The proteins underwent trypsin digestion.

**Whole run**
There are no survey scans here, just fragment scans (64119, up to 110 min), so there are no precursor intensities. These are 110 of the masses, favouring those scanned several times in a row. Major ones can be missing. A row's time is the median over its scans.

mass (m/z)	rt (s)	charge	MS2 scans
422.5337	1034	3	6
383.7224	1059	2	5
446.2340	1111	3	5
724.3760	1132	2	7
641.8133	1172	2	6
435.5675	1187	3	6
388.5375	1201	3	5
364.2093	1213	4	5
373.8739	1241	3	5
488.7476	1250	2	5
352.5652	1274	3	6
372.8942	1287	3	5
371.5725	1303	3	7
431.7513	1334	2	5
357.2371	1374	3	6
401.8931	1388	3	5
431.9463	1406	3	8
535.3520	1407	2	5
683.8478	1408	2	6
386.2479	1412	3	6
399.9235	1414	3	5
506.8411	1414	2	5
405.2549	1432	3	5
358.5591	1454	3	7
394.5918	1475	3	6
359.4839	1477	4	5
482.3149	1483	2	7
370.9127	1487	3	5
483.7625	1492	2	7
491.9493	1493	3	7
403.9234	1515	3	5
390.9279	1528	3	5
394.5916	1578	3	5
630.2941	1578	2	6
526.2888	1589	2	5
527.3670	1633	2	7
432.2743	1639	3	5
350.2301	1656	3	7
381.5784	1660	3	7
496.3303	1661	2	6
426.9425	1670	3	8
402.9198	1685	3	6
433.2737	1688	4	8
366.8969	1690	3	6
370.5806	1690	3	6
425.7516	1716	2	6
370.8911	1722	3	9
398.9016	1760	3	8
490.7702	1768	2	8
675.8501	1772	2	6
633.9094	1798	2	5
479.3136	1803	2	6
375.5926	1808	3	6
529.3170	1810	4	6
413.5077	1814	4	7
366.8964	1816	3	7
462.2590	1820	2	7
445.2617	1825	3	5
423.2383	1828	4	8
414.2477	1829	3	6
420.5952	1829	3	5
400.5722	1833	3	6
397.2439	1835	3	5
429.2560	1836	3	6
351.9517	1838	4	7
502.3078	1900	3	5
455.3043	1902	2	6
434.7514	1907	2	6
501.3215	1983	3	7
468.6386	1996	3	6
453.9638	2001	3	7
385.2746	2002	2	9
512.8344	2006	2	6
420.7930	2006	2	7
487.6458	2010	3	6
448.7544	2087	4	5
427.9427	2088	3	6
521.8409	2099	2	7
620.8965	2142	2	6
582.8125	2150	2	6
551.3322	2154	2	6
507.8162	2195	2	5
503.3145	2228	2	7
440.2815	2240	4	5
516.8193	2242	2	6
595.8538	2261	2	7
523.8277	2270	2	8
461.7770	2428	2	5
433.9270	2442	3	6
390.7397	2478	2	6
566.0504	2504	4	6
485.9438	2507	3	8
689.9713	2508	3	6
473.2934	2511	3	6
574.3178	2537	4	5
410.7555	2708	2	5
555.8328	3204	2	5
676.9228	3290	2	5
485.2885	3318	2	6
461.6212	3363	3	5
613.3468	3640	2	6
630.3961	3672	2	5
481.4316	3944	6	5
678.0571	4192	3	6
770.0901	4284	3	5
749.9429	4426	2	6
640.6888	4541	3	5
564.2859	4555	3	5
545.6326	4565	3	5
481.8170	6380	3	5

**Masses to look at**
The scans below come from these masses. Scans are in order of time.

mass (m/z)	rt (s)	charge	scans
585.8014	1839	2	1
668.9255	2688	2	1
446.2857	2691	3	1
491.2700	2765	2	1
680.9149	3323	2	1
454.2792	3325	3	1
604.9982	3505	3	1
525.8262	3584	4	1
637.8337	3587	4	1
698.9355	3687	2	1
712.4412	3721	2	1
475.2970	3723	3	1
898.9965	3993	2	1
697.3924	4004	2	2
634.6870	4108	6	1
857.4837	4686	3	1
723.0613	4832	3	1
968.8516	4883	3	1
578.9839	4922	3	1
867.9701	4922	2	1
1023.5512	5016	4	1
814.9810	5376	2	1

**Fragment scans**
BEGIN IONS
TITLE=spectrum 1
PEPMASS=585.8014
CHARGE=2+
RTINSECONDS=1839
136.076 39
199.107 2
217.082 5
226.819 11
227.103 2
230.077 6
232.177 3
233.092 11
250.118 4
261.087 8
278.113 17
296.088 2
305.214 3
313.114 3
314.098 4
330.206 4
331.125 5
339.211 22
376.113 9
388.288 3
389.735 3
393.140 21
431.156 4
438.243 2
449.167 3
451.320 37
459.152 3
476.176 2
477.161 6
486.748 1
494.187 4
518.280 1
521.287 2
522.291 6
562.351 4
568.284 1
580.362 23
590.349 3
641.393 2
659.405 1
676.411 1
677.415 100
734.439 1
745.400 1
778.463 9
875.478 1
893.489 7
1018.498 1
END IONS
Marked peaks:
- Imm-Y, 136.08
- int. TP, 199.11
- int. DT, 217.08
- int. PE, 227.10
- int. ND, 230.08
- a2, 250.12
- b2-NH3, 261.09
- b2, 278.11
- tag ion, 305.21
- int. NDT-H2O, 313.11
- int. NDT, 331.13
- b3-NH3, 376.11
- y4++, 389.74
- b3, 393.14
- y5-H2O++, 438.24
- y1, 451.32
- b4-H2O, 476.18
- b4-NH3, 477.16
- b4, 494.19
- y2-H2O, 562.35
- y2, 580.36
- y3-H2O, 659.41
- y3, 677.42
- y4, 778.46
- y5-H2O, 875.48
- y5, 893.49
Shortlist:
1) YNDTPEK[TMTpro]	0.99

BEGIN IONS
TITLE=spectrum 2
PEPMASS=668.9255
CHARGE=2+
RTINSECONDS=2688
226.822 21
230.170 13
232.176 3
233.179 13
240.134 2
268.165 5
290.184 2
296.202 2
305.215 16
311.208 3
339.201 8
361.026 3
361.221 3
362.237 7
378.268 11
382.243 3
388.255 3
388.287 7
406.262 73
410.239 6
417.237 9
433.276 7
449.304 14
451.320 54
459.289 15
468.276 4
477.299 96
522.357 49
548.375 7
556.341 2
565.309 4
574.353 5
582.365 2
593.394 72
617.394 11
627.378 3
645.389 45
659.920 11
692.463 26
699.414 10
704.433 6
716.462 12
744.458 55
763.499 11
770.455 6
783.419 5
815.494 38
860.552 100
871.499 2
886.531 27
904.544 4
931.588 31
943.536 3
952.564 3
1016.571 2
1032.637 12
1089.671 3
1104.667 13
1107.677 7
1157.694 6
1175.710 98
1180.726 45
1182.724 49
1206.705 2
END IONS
Marked peaks:
- int. APA, 240.13
- int. PAV, 268.17
- tag ion, 305.22
- int. APAV, 339.20
- a1, 378.27
- b1, 406.26
- int. PAVAA, 410.24
- a2, 449.30
- y1, 451.32
- b2-H2O, 459.29
- b2, 477.30
- y2, 522.36
- b3-H2O, 556.34
- b3, 574.35
- y3, 593.39
- a4, 617.39
- b4-H2O, 627.38
- b4, 645.39
- prec-H2O++, 659.92
- y4, 692.46
- a5, 716.46
- b5, 744.46
- y5, 763.50
- b6, 815.49
- y6, 860.55
- b7, 886.53
- y7, 931.59
Shortlist:
1) [TMTpro]-TAPAVAAK[TMTpro]	0.99

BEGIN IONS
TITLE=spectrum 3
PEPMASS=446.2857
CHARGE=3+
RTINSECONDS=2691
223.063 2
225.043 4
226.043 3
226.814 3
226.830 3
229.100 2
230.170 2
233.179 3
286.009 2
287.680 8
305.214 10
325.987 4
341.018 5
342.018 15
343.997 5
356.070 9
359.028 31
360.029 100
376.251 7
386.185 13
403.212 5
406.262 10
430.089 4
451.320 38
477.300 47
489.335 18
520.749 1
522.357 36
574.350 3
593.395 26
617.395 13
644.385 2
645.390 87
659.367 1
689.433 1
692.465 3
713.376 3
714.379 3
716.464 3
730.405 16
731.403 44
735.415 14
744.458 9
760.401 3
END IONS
The same neutral mass as scan 2, in a different charge state and at about the same time. Recurring here: scan 2's b2, b3, b4, b5, y1, y2, y3 and y4.
Marked peaks:
- tag ion, 305.21
- b1, 406.26
- y1, 451.32
- b2, 477.30
- y2, 522.36
- b3, 574.35
- y3, 593.40
- a4, 617.40
- b4, 645.39
- y4, 692.47
- a5, 716.46
- b5, 744.46
Shortlist:
1) [TMTpro]-TAPAVAAK[TMTpro]	0.99

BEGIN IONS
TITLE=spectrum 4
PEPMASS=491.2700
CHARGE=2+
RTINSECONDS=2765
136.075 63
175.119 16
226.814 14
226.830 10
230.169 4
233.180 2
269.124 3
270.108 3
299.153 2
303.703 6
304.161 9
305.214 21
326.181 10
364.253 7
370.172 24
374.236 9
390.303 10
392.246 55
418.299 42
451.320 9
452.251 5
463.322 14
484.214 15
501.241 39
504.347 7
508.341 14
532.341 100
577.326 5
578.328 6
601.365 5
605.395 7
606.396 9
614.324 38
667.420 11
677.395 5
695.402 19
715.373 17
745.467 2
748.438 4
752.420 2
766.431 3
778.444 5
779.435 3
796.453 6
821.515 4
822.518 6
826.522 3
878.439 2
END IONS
Marked peaks: nothing assigned
Shortlist: no confident match

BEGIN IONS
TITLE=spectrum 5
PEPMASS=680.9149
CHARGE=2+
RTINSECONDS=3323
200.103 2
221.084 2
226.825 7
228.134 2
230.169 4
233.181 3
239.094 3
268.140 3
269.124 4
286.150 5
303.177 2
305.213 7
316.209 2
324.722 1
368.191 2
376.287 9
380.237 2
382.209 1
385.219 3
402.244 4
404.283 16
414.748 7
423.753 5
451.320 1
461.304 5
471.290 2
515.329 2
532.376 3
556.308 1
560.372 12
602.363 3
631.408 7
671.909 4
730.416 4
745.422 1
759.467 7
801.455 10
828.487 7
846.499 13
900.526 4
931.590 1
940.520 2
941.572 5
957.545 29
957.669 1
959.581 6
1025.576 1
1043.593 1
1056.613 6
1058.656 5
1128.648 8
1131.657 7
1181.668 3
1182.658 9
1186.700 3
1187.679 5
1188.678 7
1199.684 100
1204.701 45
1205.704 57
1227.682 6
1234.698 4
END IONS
Marked peaks:
- int. GVA, 228.13
- y2-NH3, 286.15
- y2, 303.18
- tag ion, 305.21
- a1, 376.29
- y3-NH3, 385.22
- y3, 402.24
- b1, 404.28
- b2, 461.30
- y4, 515.33
- a3, 532.38
- b3, 560.37
- y5, 602.36
- b4, 631.41
- prec-H2O++, 671.91
- y6, 730.42
- b5, 759.47
- y7, 801.46
- b6-H2O, 828.49
- b6, 846.50
- y8, 900.53
- a7, 931.59
- y9-NH3, 940.52
- b7-H2O, 941.57
- y9, 957.55
- b7, 959.58
- b8, 1058.66
- b9, 1186.70
Shortlist:
1) [TMTpro]-VGVAQSIVQR	0.99

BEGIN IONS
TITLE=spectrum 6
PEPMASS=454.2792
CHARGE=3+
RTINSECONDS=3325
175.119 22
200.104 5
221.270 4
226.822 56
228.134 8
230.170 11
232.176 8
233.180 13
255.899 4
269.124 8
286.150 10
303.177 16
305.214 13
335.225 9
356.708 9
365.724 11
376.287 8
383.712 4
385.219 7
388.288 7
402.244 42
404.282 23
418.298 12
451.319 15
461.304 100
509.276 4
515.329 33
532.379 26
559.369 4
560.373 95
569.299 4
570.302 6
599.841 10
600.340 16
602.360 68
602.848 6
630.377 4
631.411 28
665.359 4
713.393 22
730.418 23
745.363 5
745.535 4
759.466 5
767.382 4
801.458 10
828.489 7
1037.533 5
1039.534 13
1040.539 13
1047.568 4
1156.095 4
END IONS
Same neutral mass as scan 5, at another charge and at about the same time. The peaks in common include scan 5's b4, b5, y2, y3, y4, y5, y6 and y7.
Marked peaks:
- y1, 175.12
- int. AQ, 200.10
- int. VQ, 228.13
- y2-NH3, 286.15
- y2, 303.18
- tag ion, 305.21
- y6-H2O++, 356.71
- a1, 376.29
- y3-NH3, 385.22
- y3, 402.24
- b1, 404.28
- b2, 461.30
- y4, 515.33
- a3, 532.38
- b3, 560.37
- y5, 602.36
- b4, 631.41
- y6-NH3, 713.39
- y6, 730.42
- b5, 759.47
- y7, 801.46
- b6-H2O, 828.49
Shortlist:
1) [TMTpro]-VGVAQSIVQR	0.99

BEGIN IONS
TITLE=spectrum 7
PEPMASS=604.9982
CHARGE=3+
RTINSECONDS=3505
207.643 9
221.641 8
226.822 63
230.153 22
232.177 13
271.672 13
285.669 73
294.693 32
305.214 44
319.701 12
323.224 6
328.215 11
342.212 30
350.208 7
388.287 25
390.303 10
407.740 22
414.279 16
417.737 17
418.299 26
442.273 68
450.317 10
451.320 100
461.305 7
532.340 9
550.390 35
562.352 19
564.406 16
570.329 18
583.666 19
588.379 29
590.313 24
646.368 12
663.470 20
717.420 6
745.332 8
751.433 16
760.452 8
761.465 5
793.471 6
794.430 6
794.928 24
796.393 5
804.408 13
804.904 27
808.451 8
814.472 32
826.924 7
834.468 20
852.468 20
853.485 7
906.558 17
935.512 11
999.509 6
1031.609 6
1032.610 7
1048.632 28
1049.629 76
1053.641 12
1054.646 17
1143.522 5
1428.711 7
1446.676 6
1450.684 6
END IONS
Marked peaks:
- y2++, 294.69
- tag ion, 305.21
- y3-H2O++, 350.21
- a1, 390.30
- y4++, 407.74
- b1, 418.30
- y1, 451.32
- prec-CH4SO+++, 583.67
- y2, 588.38
- y3, 717.42
- b4, 751.43
- y4, 814.47
- b5-H2O, 834.47
- b5, 852.47
- b6-CH4SO, 935.51
- b6, 999.51
Shortlist:
1) [TMTpro]-LGEFTM[Oxidation]PEHK[TMTpro]	0.99

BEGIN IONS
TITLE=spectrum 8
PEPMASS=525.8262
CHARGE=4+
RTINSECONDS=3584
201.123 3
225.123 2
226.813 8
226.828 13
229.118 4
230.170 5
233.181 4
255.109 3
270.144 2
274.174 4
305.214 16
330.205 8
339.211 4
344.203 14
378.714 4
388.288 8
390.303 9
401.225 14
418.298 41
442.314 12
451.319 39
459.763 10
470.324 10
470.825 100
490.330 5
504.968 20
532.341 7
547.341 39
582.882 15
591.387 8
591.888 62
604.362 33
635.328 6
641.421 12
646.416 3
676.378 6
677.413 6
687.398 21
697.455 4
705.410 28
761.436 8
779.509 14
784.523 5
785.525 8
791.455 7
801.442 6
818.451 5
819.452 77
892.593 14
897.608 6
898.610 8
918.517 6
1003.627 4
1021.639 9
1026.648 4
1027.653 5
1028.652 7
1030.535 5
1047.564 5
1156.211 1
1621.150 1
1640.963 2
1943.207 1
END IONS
Marked peaks:
- int. VE-CO, 201.12
- int. VE, 229.12
- tag ion, 305.21
- a1, 390.30
- b1, 418.30
- y2++, 442.31
- y1, 451.32
- y3++, 470.83
- int. GK[TMTpro], 490.33
- b2, 547.34
- y5-H2O++, 582.88
- y5++, 591.89
- b3, 604.36
- y6++, 641.42
- a4, 677.41
- b4-H2O, 687.40
- b4, 705.41
- a5, 791.46
- b5-H2O, 801.44
- b5, 819.45
- b6, 918.52
- b7-NH3, 1030.54
- b7, 1047.56
Shortlist:
1) [TMTpro]-LEGTNVELGK[TMTpro]K[TMTpro]	0.99

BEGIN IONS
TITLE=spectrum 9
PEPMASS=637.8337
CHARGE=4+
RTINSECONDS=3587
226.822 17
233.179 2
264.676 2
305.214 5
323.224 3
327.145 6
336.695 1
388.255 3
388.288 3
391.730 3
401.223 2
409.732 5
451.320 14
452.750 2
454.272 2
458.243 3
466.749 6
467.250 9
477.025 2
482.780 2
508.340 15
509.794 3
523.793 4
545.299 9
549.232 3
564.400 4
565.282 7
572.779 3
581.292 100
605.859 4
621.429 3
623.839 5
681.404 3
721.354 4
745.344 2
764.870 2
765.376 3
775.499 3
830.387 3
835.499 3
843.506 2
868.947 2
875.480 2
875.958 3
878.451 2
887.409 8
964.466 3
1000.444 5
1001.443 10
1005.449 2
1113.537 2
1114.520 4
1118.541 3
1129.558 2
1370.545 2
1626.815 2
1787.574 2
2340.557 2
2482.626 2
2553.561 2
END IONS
Marked peaks:
- tag ion, 305.21
- y5++, 388.26
- y1, 451.32
- y2, 508.34
- b6++, 565.28
- y3, 621.43
- b9++, 721.35
- b10++, 764.87
- b10++ isotope, 765.38
- y5, 775.50
- b11++, 830.39
- b12++, 887.41
- b6, 1129.56
Shortlist:
1) [TMTpro]-FYRENDPTNSMNPGIGK[TMTpro]	0.99

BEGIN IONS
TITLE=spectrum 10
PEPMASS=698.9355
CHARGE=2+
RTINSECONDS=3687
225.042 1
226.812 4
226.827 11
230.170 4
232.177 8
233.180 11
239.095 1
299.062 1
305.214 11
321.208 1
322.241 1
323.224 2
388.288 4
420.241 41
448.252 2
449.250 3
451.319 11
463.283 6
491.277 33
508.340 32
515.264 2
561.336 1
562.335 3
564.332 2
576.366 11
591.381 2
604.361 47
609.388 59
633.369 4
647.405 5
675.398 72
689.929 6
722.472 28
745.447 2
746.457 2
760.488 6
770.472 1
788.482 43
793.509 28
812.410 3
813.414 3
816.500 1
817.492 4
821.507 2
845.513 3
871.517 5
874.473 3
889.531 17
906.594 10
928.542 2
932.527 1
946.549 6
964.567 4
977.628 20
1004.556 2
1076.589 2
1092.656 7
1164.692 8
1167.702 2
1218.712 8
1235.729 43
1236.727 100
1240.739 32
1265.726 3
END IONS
Marked peaks:
- tag ion, 305.21
- b1, 420.24
- y1, 451.32
- a2, 463.28
- b2, 491.28
- y2, 508.34
- a3, 576.37
- y3-H2O, 591.38
- b3, 604.36
- y3, 609.39
- a4, 647.41
- b4, 675.40
- prec-H2O++, 689.93
- y4, 722.47
- a5, 760.49
- b5-H2O, 770.47
- b5, 788.48
- y5, 793.51
- b6-H2O, 871.52
- b6, 889.53
- y6, 906.59
- b7-H2O, 928.54
- b7, 946.55
- y7, 977.63
Shortlist:
1) [TMTpro]-DALAITGK[TMTpro]	0.99

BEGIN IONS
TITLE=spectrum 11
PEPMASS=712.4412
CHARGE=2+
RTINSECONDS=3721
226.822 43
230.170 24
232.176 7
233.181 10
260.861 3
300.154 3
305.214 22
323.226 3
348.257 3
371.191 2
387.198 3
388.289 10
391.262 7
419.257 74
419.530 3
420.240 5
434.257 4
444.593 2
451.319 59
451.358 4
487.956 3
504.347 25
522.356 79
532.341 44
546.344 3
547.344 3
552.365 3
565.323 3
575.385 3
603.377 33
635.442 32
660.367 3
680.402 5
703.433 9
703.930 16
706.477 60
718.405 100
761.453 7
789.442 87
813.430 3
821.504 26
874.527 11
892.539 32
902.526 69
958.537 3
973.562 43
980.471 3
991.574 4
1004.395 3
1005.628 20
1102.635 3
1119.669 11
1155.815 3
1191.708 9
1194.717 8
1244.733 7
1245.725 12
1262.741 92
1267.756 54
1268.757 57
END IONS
Marked peaks:
- int. IAD, 300.15
- tag ion, 305.21
- int. IADA, 371.19
- a1, 391.26
- b1, 419.26
- y1, 451.32
- a2, 504.35
- y2, 522.36
- b2, 532.34
- a3, 575.39
- b3, 603.38
- y3, 635.44
- prec-H2O++, 703.43
- prec-NH3++, 703.93
- y4, 706.48
- b4, 718.41
- b5, 789.44
- y5, 821.50
- y6-H2O, 874.53
- y6, 892.54
- b6, 902.53
- b7, 973.56
- y7, 1005.63
Shortlist:
1) [TMTpro]-NIADAIAK[TMTpro]	0.99

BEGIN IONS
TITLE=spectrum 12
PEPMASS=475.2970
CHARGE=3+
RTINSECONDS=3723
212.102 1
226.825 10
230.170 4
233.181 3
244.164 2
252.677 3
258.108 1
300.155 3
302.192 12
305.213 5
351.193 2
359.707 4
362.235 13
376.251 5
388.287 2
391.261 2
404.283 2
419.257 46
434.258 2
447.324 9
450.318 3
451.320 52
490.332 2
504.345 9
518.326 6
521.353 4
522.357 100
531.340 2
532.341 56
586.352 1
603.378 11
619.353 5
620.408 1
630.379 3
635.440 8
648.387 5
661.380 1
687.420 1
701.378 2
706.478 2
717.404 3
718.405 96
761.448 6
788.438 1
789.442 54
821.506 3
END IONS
Same neutral mass as scan 11, in a different charge state and at about the same time. The peaks in common include that scan's b3, b4, b5, y1, y2, y3, y4 and y5.
Marked peaks:
- int. ADA, 258.11
- int. IAD, 300.16
- tag ion, 305.21
- a1, 391.26
- b1, 419.26
- y1, 451.32
- a2, 504.35
- y2, 522.36
- b2, 532.34
- b3-NH3, 586.35
- b3, 603.38
- y3, 635.44
- b4-NH3, 701.38
- y4, 706.48
- b4, 718.41
- a5, 761.45
- b5, 789.44
- y5, 821.51
Shortlist:
1) [TMTpro]-NIADAIAK[TMTpro]	0.99

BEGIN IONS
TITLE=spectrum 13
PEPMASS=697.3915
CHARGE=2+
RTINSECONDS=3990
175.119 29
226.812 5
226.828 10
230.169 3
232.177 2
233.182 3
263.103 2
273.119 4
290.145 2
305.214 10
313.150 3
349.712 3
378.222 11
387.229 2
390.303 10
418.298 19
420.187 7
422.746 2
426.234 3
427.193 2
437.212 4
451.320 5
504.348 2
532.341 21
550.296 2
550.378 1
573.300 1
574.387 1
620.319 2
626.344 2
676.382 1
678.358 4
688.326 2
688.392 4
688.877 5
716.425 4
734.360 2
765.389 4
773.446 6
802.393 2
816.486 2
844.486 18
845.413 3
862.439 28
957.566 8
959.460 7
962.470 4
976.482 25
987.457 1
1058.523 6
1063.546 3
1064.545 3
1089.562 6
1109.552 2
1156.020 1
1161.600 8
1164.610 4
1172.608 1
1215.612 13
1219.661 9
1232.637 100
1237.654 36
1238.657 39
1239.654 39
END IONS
Marked peaks:
- y1, 175.12
- y2-NH3, 273.12
- y2, 290.15
- tag ion, 305.21
- int. PSGA, 313.15
- a1, 390.30
- b1, 418.30
- y3-NH3, 420.19
- int. PSGAI, 426.23
- y3, 437.21
- a2, 504.35
- b2, 532.34
- y4, 550.30
- int. PSGAIF, 573.30
- y6, 678.36
- prec-NH3++, 688.88
- b4, 716.43
- y7, 765.39
- b5, 773.45
- a6, 816.49
- b6, 844.49
- y8-NH3, 845.41
- y8, 862.44
- b7, 957.57
- y9-NH3, 959.46
- y9, 976.48
- b9, 1219.66
Shortlist:
1) [TMTpro]-LNPSGAIFDR	0.99

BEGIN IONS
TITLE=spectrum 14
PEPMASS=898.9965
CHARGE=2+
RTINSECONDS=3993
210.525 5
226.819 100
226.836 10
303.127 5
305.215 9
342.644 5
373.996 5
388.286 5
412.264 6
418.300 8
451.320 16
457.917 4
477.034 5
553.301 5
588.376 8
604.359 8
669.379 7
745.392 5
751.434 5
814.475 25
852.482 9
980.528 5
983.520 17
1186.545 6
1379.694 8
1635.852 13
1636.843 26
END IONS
Relative to scan 7, the neutral mass is about 15.99 Da lighter. Shared peaks include that scan's b1, b4, b5, y1, y2 and y4. Shifted by that mass: that scan's b6 to 983.52.
Marked peaks:
- tag ion, 305.22
- b1, 418.30
- y1, 451.32
- y2, 588.38
- b3, 604.36
- b4, 751.43
- y4, 814.48
- b5, 852.48
- b6, 983.52
- y9, 1379.69
Shortlist:
1) [TMTpro]-LGEFTMPEHK[TMTpro]	0.99

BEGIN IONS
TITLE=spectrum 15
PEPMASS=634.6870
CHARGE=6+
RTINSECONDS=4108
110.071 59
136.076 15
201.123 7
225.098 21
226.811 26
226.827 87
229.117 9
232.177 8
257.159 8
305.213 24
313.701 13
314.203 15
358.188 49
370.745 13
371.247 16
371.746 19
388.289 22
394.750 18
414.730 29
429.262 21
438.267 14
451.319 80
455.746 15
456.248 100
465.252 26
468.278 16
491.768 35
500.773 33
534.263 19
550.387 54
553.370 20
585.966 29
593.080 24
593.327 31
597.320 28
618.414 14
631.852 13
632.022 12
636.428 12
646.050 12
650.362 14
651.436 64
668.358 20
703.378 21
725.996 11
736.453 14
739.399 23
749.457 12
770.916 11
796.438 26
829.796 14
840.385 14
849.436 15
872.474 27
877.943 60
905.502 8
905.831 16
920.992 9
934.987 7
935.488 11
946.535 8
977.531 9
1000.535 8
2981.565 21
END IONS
Marked peaks:
- Imm-H, 110.07
- Imm-Y, 136.08
- int. LS, 201.12
- int. SH, 225.10
- int. VE, 229.12
- tag ion, 305.21
- y4++, 394.75
- y5-H2O++, 429.26
- y5++, 438.27
- y1, 451.32
- b1, 468.28
- y2, 550.39
- b2, 597.32
- prec-NH3^6, 631.85
- prec-NH3^6 isotope, 632.02
- y12+++, 646.05
- y9-H2O++, 650.36
- y3, 651.44
- b3, 668.36
- b9++, 703.38
- b4, 739.40
- b15+++, 796.44
- b11++, 849.44
- b17+++, 872.47
- b12++, 877.94
- b18+++, 905.50
- b18+++ isotope, 905.83
Shortlist:
1) [TMTpro]-YEAAHLRPYYEGLSK[TMTpro]VEVVDSHTVK[TMTpro]	0.99

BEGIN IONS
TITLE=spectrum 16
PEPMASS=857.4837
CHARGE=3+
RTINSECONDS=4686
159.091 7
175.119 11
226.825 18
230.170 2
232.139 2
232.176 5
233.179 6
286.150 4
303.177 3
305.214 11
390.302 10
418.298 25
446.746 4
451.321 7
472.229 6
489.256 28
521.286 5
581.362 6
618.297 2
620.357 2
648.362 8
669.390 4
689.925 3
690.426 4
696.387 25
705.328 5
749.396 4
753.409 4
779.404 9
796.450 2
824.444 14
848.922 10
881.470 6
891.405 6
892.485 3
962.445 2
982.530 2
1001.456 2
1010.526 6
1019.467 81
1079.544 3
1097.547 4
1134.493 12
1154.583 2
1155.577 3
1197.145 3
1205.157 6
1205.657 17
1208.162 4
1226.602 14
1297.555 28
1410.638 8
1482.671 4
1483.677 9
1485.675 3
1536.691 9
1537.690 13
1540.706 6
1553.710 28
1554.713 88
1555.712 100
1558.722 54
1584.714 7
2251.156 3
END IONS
Marked peaks:
- y1, 175.12
- y2, 232.14
- tag ion, 305.21
- b2, 521.29
- b3, 620.36
- y9++, 689.93
- y9++ isotope, 690.43
- b4, 749.40
Shortlist:
1) [TMTpro]-TDVELGGTDQK[TMTpro]FNLLVGR	0.90
Likely interfering peptide: [TMTpro]-LYDGAWSEWGAR [z=2] - y3 303.18, y4 489.26, b2 581.36, y5 618.30, b3 696.39, y6 705.33, b4 753.41, b5 824.44, y7 891.41, y8 962.45, b6 1010.53, y9 1019.47, b7 1097.55, y10 1134.49, b8 1226.60, y11 1297.56

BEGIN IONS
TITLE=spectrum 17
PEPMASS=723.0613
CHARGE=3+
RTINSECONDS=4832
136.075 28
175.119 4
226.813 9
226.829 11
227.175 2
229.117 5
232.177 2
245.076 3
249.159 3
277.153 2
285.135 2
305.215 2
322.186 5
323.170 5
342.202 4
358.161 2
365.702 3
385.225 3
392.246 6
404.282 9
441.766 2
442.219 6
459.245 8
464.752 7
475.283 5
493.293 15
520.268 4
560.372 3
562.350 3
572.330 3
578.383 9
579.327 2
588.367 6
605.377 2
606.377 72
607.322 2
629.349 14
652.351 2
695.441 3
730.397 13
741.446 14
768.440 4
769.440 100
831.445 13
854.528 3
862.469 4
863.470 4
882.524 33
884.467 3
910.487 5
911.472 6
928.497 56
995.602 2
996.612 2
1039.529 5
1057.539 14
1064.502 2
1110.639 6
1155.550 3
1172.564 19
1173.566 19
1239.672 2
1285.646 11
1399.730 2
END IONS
Marked peaks:
- Imm-Y, 136.08
- y1, 175.12
- int. IL, 227.18
- int. LD, 229.12
- int. DE, 245.08
- int. LY-CO, 249.16
- int. LY, 277.15
- int. HF, 285.14
- tag ion, 305.22
- y2, 322.19
- int. ILD, 342.20
- int. LDE, 358.16
- y6++, 365.70
- b1, 392.25
- y3-NH3, 442.22
- y3, 459.25
- y8++, 464.75
- b2-H2O, 475.28
- b2, 493.29
- y9-H2O++, 520.27
- y4, 572.33
- a3, 578.38
- b3-H2O, 588.37
- b3, 606.38
- int. PTTGLH, 607.32
- y5, 629.35
- y6, 730.40
- a4, 741.45
- b4, 769.44
- y7, 831.45
- a5, 854.53
- b5, 882.52
- y8-H2O, 910.49
- y8-NH3, 911.47
- y8, 928.50
- b6, 995.60
- b6 isotope, 996.61
- y9-H2O, 1039.53
- y9, 1057.54
- b7, 1110.64
- y10, 1172.56
- y10 isotope, 1173.57
- b8, 1239.67
- y11, 1285.65
Shortlist:
1) [TMTpro]-STLYILDEPTTGLHFR	0.99

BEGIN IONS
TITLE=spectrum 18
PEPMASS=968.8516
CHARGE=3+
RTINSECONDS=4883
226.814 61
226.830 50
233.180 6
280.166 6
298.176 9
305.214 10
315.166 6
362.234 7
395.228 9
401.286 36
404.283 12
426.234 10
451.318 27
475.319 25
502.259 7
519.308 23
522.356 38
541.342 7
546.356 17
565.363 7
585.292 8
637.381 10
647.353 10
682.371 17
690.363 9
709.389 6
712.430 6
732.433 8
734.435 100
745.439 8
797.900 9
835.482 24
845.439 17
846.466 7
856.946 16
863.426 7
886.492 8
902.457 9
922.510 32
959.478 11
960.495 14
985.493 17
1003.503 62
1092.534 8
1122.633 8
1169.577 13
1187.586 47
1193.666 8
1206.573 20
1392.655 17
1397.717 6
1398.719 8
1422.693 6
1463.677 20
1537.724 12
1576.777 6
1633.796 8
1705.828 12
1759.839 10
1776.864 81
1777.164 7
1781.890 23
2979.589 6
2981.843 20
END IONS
Marked peaks: nothing assigned
Shortlist: unknown
A peptide near this m/z would explain some peaks: [TMTpro]-GIAWNTQSEMDLLR [z=2] - y3 401.29, b2 475.32, b3 546.36, y5 647.35, b4 732.43, y7 863.43, y9 1092.53, y10 1206.57, y11 1392.66, b10 1422.69, b11 1537.72, y13 1576.78

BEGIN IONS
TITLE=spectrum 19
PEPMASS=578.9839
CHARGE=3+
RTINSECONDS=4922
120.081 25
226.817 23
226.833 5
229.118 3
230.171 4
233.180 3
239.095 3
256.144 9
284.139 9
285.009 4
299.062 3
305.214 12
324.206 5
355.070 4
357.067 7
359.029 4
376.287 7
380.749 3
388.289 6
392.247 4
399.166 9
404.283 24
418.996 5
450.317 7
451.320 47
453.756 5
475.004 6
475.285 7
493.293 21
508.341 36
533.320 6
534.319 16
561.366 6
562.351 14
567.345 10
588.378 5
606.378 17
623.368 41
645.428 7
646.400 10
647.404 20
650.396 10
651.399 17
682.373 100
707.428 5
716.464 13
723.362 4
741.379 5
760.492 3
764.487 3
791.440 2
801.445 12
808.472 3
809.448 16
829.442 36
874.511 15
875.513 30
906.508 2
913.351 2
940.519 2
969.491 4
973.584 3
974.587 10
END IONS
Marked peaks:
- Imm-F, 120.08
- int. PW-CO, 256.14
- int. PW, 284.14
- tag ion, 305.21
- a1, 376.29
- int. PWD, 399.17
- b1, 404.28
- y1, 451.32
- y5++, 453.76
- y2, 508.34
- b2, 567.35
- y3, 623.37
- b3, 682.37
- y4-H2O, 791.44
- a4, 801.45
- y4, 809.45
- b4, 829.44
- y5, 906.51
Shortlist:
1) [TMTpro]-VYDFPWDGK[TMTpro]	0.99

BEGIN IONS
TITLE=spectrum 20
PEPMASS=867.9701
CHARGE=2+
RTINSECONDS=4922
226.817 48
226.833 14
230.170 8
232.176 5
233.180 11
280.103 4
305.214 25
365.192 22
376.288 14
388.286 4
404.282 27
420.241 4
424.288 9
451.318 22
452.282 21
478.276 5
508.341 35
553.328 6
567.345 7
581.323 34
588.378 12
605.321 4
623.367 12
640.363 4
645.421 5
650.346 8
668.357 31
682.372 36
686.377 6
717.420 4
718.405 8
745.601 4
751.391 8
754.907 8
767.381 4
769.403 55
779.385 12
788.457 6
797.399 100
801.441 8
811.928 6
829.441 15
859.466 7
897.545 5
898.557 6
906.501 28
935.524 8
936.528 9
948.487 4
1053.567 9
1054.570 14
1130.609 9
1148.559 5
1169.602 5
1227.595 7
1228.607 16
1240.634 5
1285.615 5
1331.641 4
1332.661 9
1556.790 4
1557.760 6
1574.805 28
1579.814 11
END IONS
Same neutral mass as scan 19, in a different charge state and at about the same time. Recurring here: scan 19's b1, b2, b3, b4, y1, y2, y3 and y5.
Marked peaks:
- tag ion, 305.21
- a1, 376.29
- b1, 404.28
- y1, 451.32
- y2, 508.34
- b2, 567.35
- y3, 623.37
- b3, 682.37
- a4, 801.44
- b4, 829.44
- y5, 906.50
- y6, 1053.57
- b7, 1227.60
Shortlist:
1) [TMTpro]-VYDFPWDGK[TMTpro]	0.99

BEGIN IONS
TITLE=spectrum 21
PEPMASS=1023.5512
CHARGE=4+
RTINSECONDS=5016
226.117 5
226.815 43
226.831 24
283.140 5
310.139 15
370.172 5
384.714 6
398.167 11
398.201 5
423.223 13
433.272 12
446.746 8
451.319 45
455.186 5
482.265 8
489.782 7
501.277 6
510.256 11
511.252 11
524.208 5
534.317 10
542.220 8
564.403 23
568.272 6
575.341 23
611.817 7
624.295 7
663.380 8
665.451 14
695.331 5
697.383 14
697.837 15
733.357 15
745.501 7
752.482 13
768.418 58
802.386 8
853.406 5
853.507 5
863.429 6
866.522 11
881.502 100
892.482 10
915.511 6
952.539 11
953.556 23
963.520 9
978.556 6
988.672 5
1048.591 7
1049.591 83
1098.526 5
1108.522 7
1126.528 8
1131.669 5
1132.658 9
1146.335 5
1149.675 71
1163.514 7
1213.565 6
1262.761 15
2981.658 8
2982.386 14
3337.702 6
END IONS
Marked peaks:
- int. PQ, 226.12
- int. GPQ, 283.14
- int. PPD, 310.14
- int. SGPQ, 370.17
- int. PQGD, 398.17
- int. PVSN, 398.20
- int. PPDL, 423.22
- b1, 433.27
- y1, 451.32
- int. PPDLS, 510.26
- int. PQGDI, 511.25
- b2, 534.32
- y2, 564.40
- y8++, 575.34
- y3, 665.45
- b3, 697.38
- y4, 752.48
- b4, 768.42
- a5, 853.51
- y5, 866.52
- b5, 881.50
- y15++, 915.51
- y6, 953.56
- b6, 978.56
- b7, 1049.59
- y8-H2O, 1131.67
- y8-NH3, 1132.66
- y8, 1149.68
- y9, 1262.76
Shortlist:
1) [TMTpro]-QTYALPAPPDLSGGAGTSSVSGPQGDILPVSNSTLK[TMTpro]	0.90

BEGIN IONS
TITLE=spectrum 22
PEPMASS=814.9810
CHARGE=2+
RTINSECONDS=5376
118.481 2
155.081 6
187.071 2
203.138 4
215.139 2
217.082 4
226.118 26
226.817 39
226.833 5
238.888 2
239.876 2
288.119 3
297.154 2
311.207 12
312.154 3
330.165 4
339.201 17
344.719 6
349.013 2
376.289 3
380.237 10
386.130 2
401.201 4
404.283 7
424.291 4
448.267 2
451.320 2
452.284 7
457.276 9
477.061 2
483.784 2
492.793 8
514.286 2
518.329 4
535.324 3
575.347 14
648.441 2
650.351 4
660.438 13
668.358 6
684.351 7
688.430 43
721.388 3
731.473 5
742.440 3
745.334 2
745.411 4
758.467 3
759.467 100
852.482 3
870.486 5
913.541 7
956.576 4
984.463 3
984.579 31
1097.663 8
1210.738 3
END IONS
Marked peaks:
- int. PG, 155.08
- int. DA, 187.07
- y2, 203.14
- int. LT, 215.14
- int. TD, 217.08
- int. APG, 226.12
- int. TDA, 288.12
- int. APGA, 297.15
- int. LTD-H2O, 312.15
- int. LTD, 330.17
- int. GIAP, 339.20
- a1, 376.29
- y4-H2O, 401.20
- b1, 404.28
- int. PGAIL, 452.28
- y5-H2O, 514.29
- b2, 518.33
- b3, 575.35
- a4, 660.44
- b4, 688.43
- a5, 731.47
- b5-NH3, 742.44
- b5, 759.47
- y9-H2O, 852.48
- y9, 870.49
- b7, 913.54
- b8, 984.58
- b9, 1097.66
- b10, 1210.74
Shortlist:
1) [TMTpro]-VNGIAPGAILTDAL	0.99

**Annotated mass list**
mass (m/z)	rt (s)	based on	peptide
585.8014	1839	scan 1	YNDTPEK[TMTpro]
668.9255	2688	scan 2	[TMTpro]-TAPAVAAK[TMTpro]
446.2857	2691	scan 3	[TMTpro]-TAPAVAAK[TMTpro]
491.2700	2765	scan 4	not assigned
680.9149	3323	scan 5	[TMTpro]-VGVAQSIVQR
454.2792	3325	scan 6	[TMTpro]-VGVAQSIVQR
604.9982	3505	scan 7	[TMTpro]-LGEFTM[Oxidation]PEHK[TMTpro]
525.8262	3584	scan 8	[TMTpro]-LEGTNVELGK[TMTpro]K[TMTpro]
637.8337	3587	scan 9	[TMTpro]-FYRENDPTNSMNPGIGK[TMTpro]
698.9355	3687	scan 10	[TMTpro]-DALAITGK[TMTpro]
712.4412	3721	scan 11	[TMTpro]-NIADAIAK[TMTpro]
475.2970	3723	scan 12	[TMTpro]-NIADAIAK[TMTpro]
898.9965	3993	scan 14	[TMTpro]-LGEFTMPEHK[TMTpro]
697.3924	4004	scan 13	[TMTpro]-LNPSGAIFDR
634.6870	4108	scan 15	[TMTpro]-YEAAHLRPYYEGLSK[TMTpro]VEVVDSHTVK[TMTpro]
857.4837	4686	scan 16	[TMTpro]-TDVELGGTDQK[TMTpro]FNLLVGR
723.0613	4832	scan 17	[TMTpro]-STLYILDEPTTGLHFR
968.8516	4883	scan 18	not assigned
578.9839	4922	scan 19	[TMTpro]-VYDFPWDGK[TMTpro]
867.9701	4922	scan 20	[TMTpro]-VYDFPWDGK[TMTpro]
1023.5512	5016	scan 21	[TMTpro]-QTYALPAPPDLSGGAGTSSVSGPQGDILPVSNSTLK[TMTpro]
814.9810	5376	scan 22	[TMTpro]-VNGIAPGAILTDAL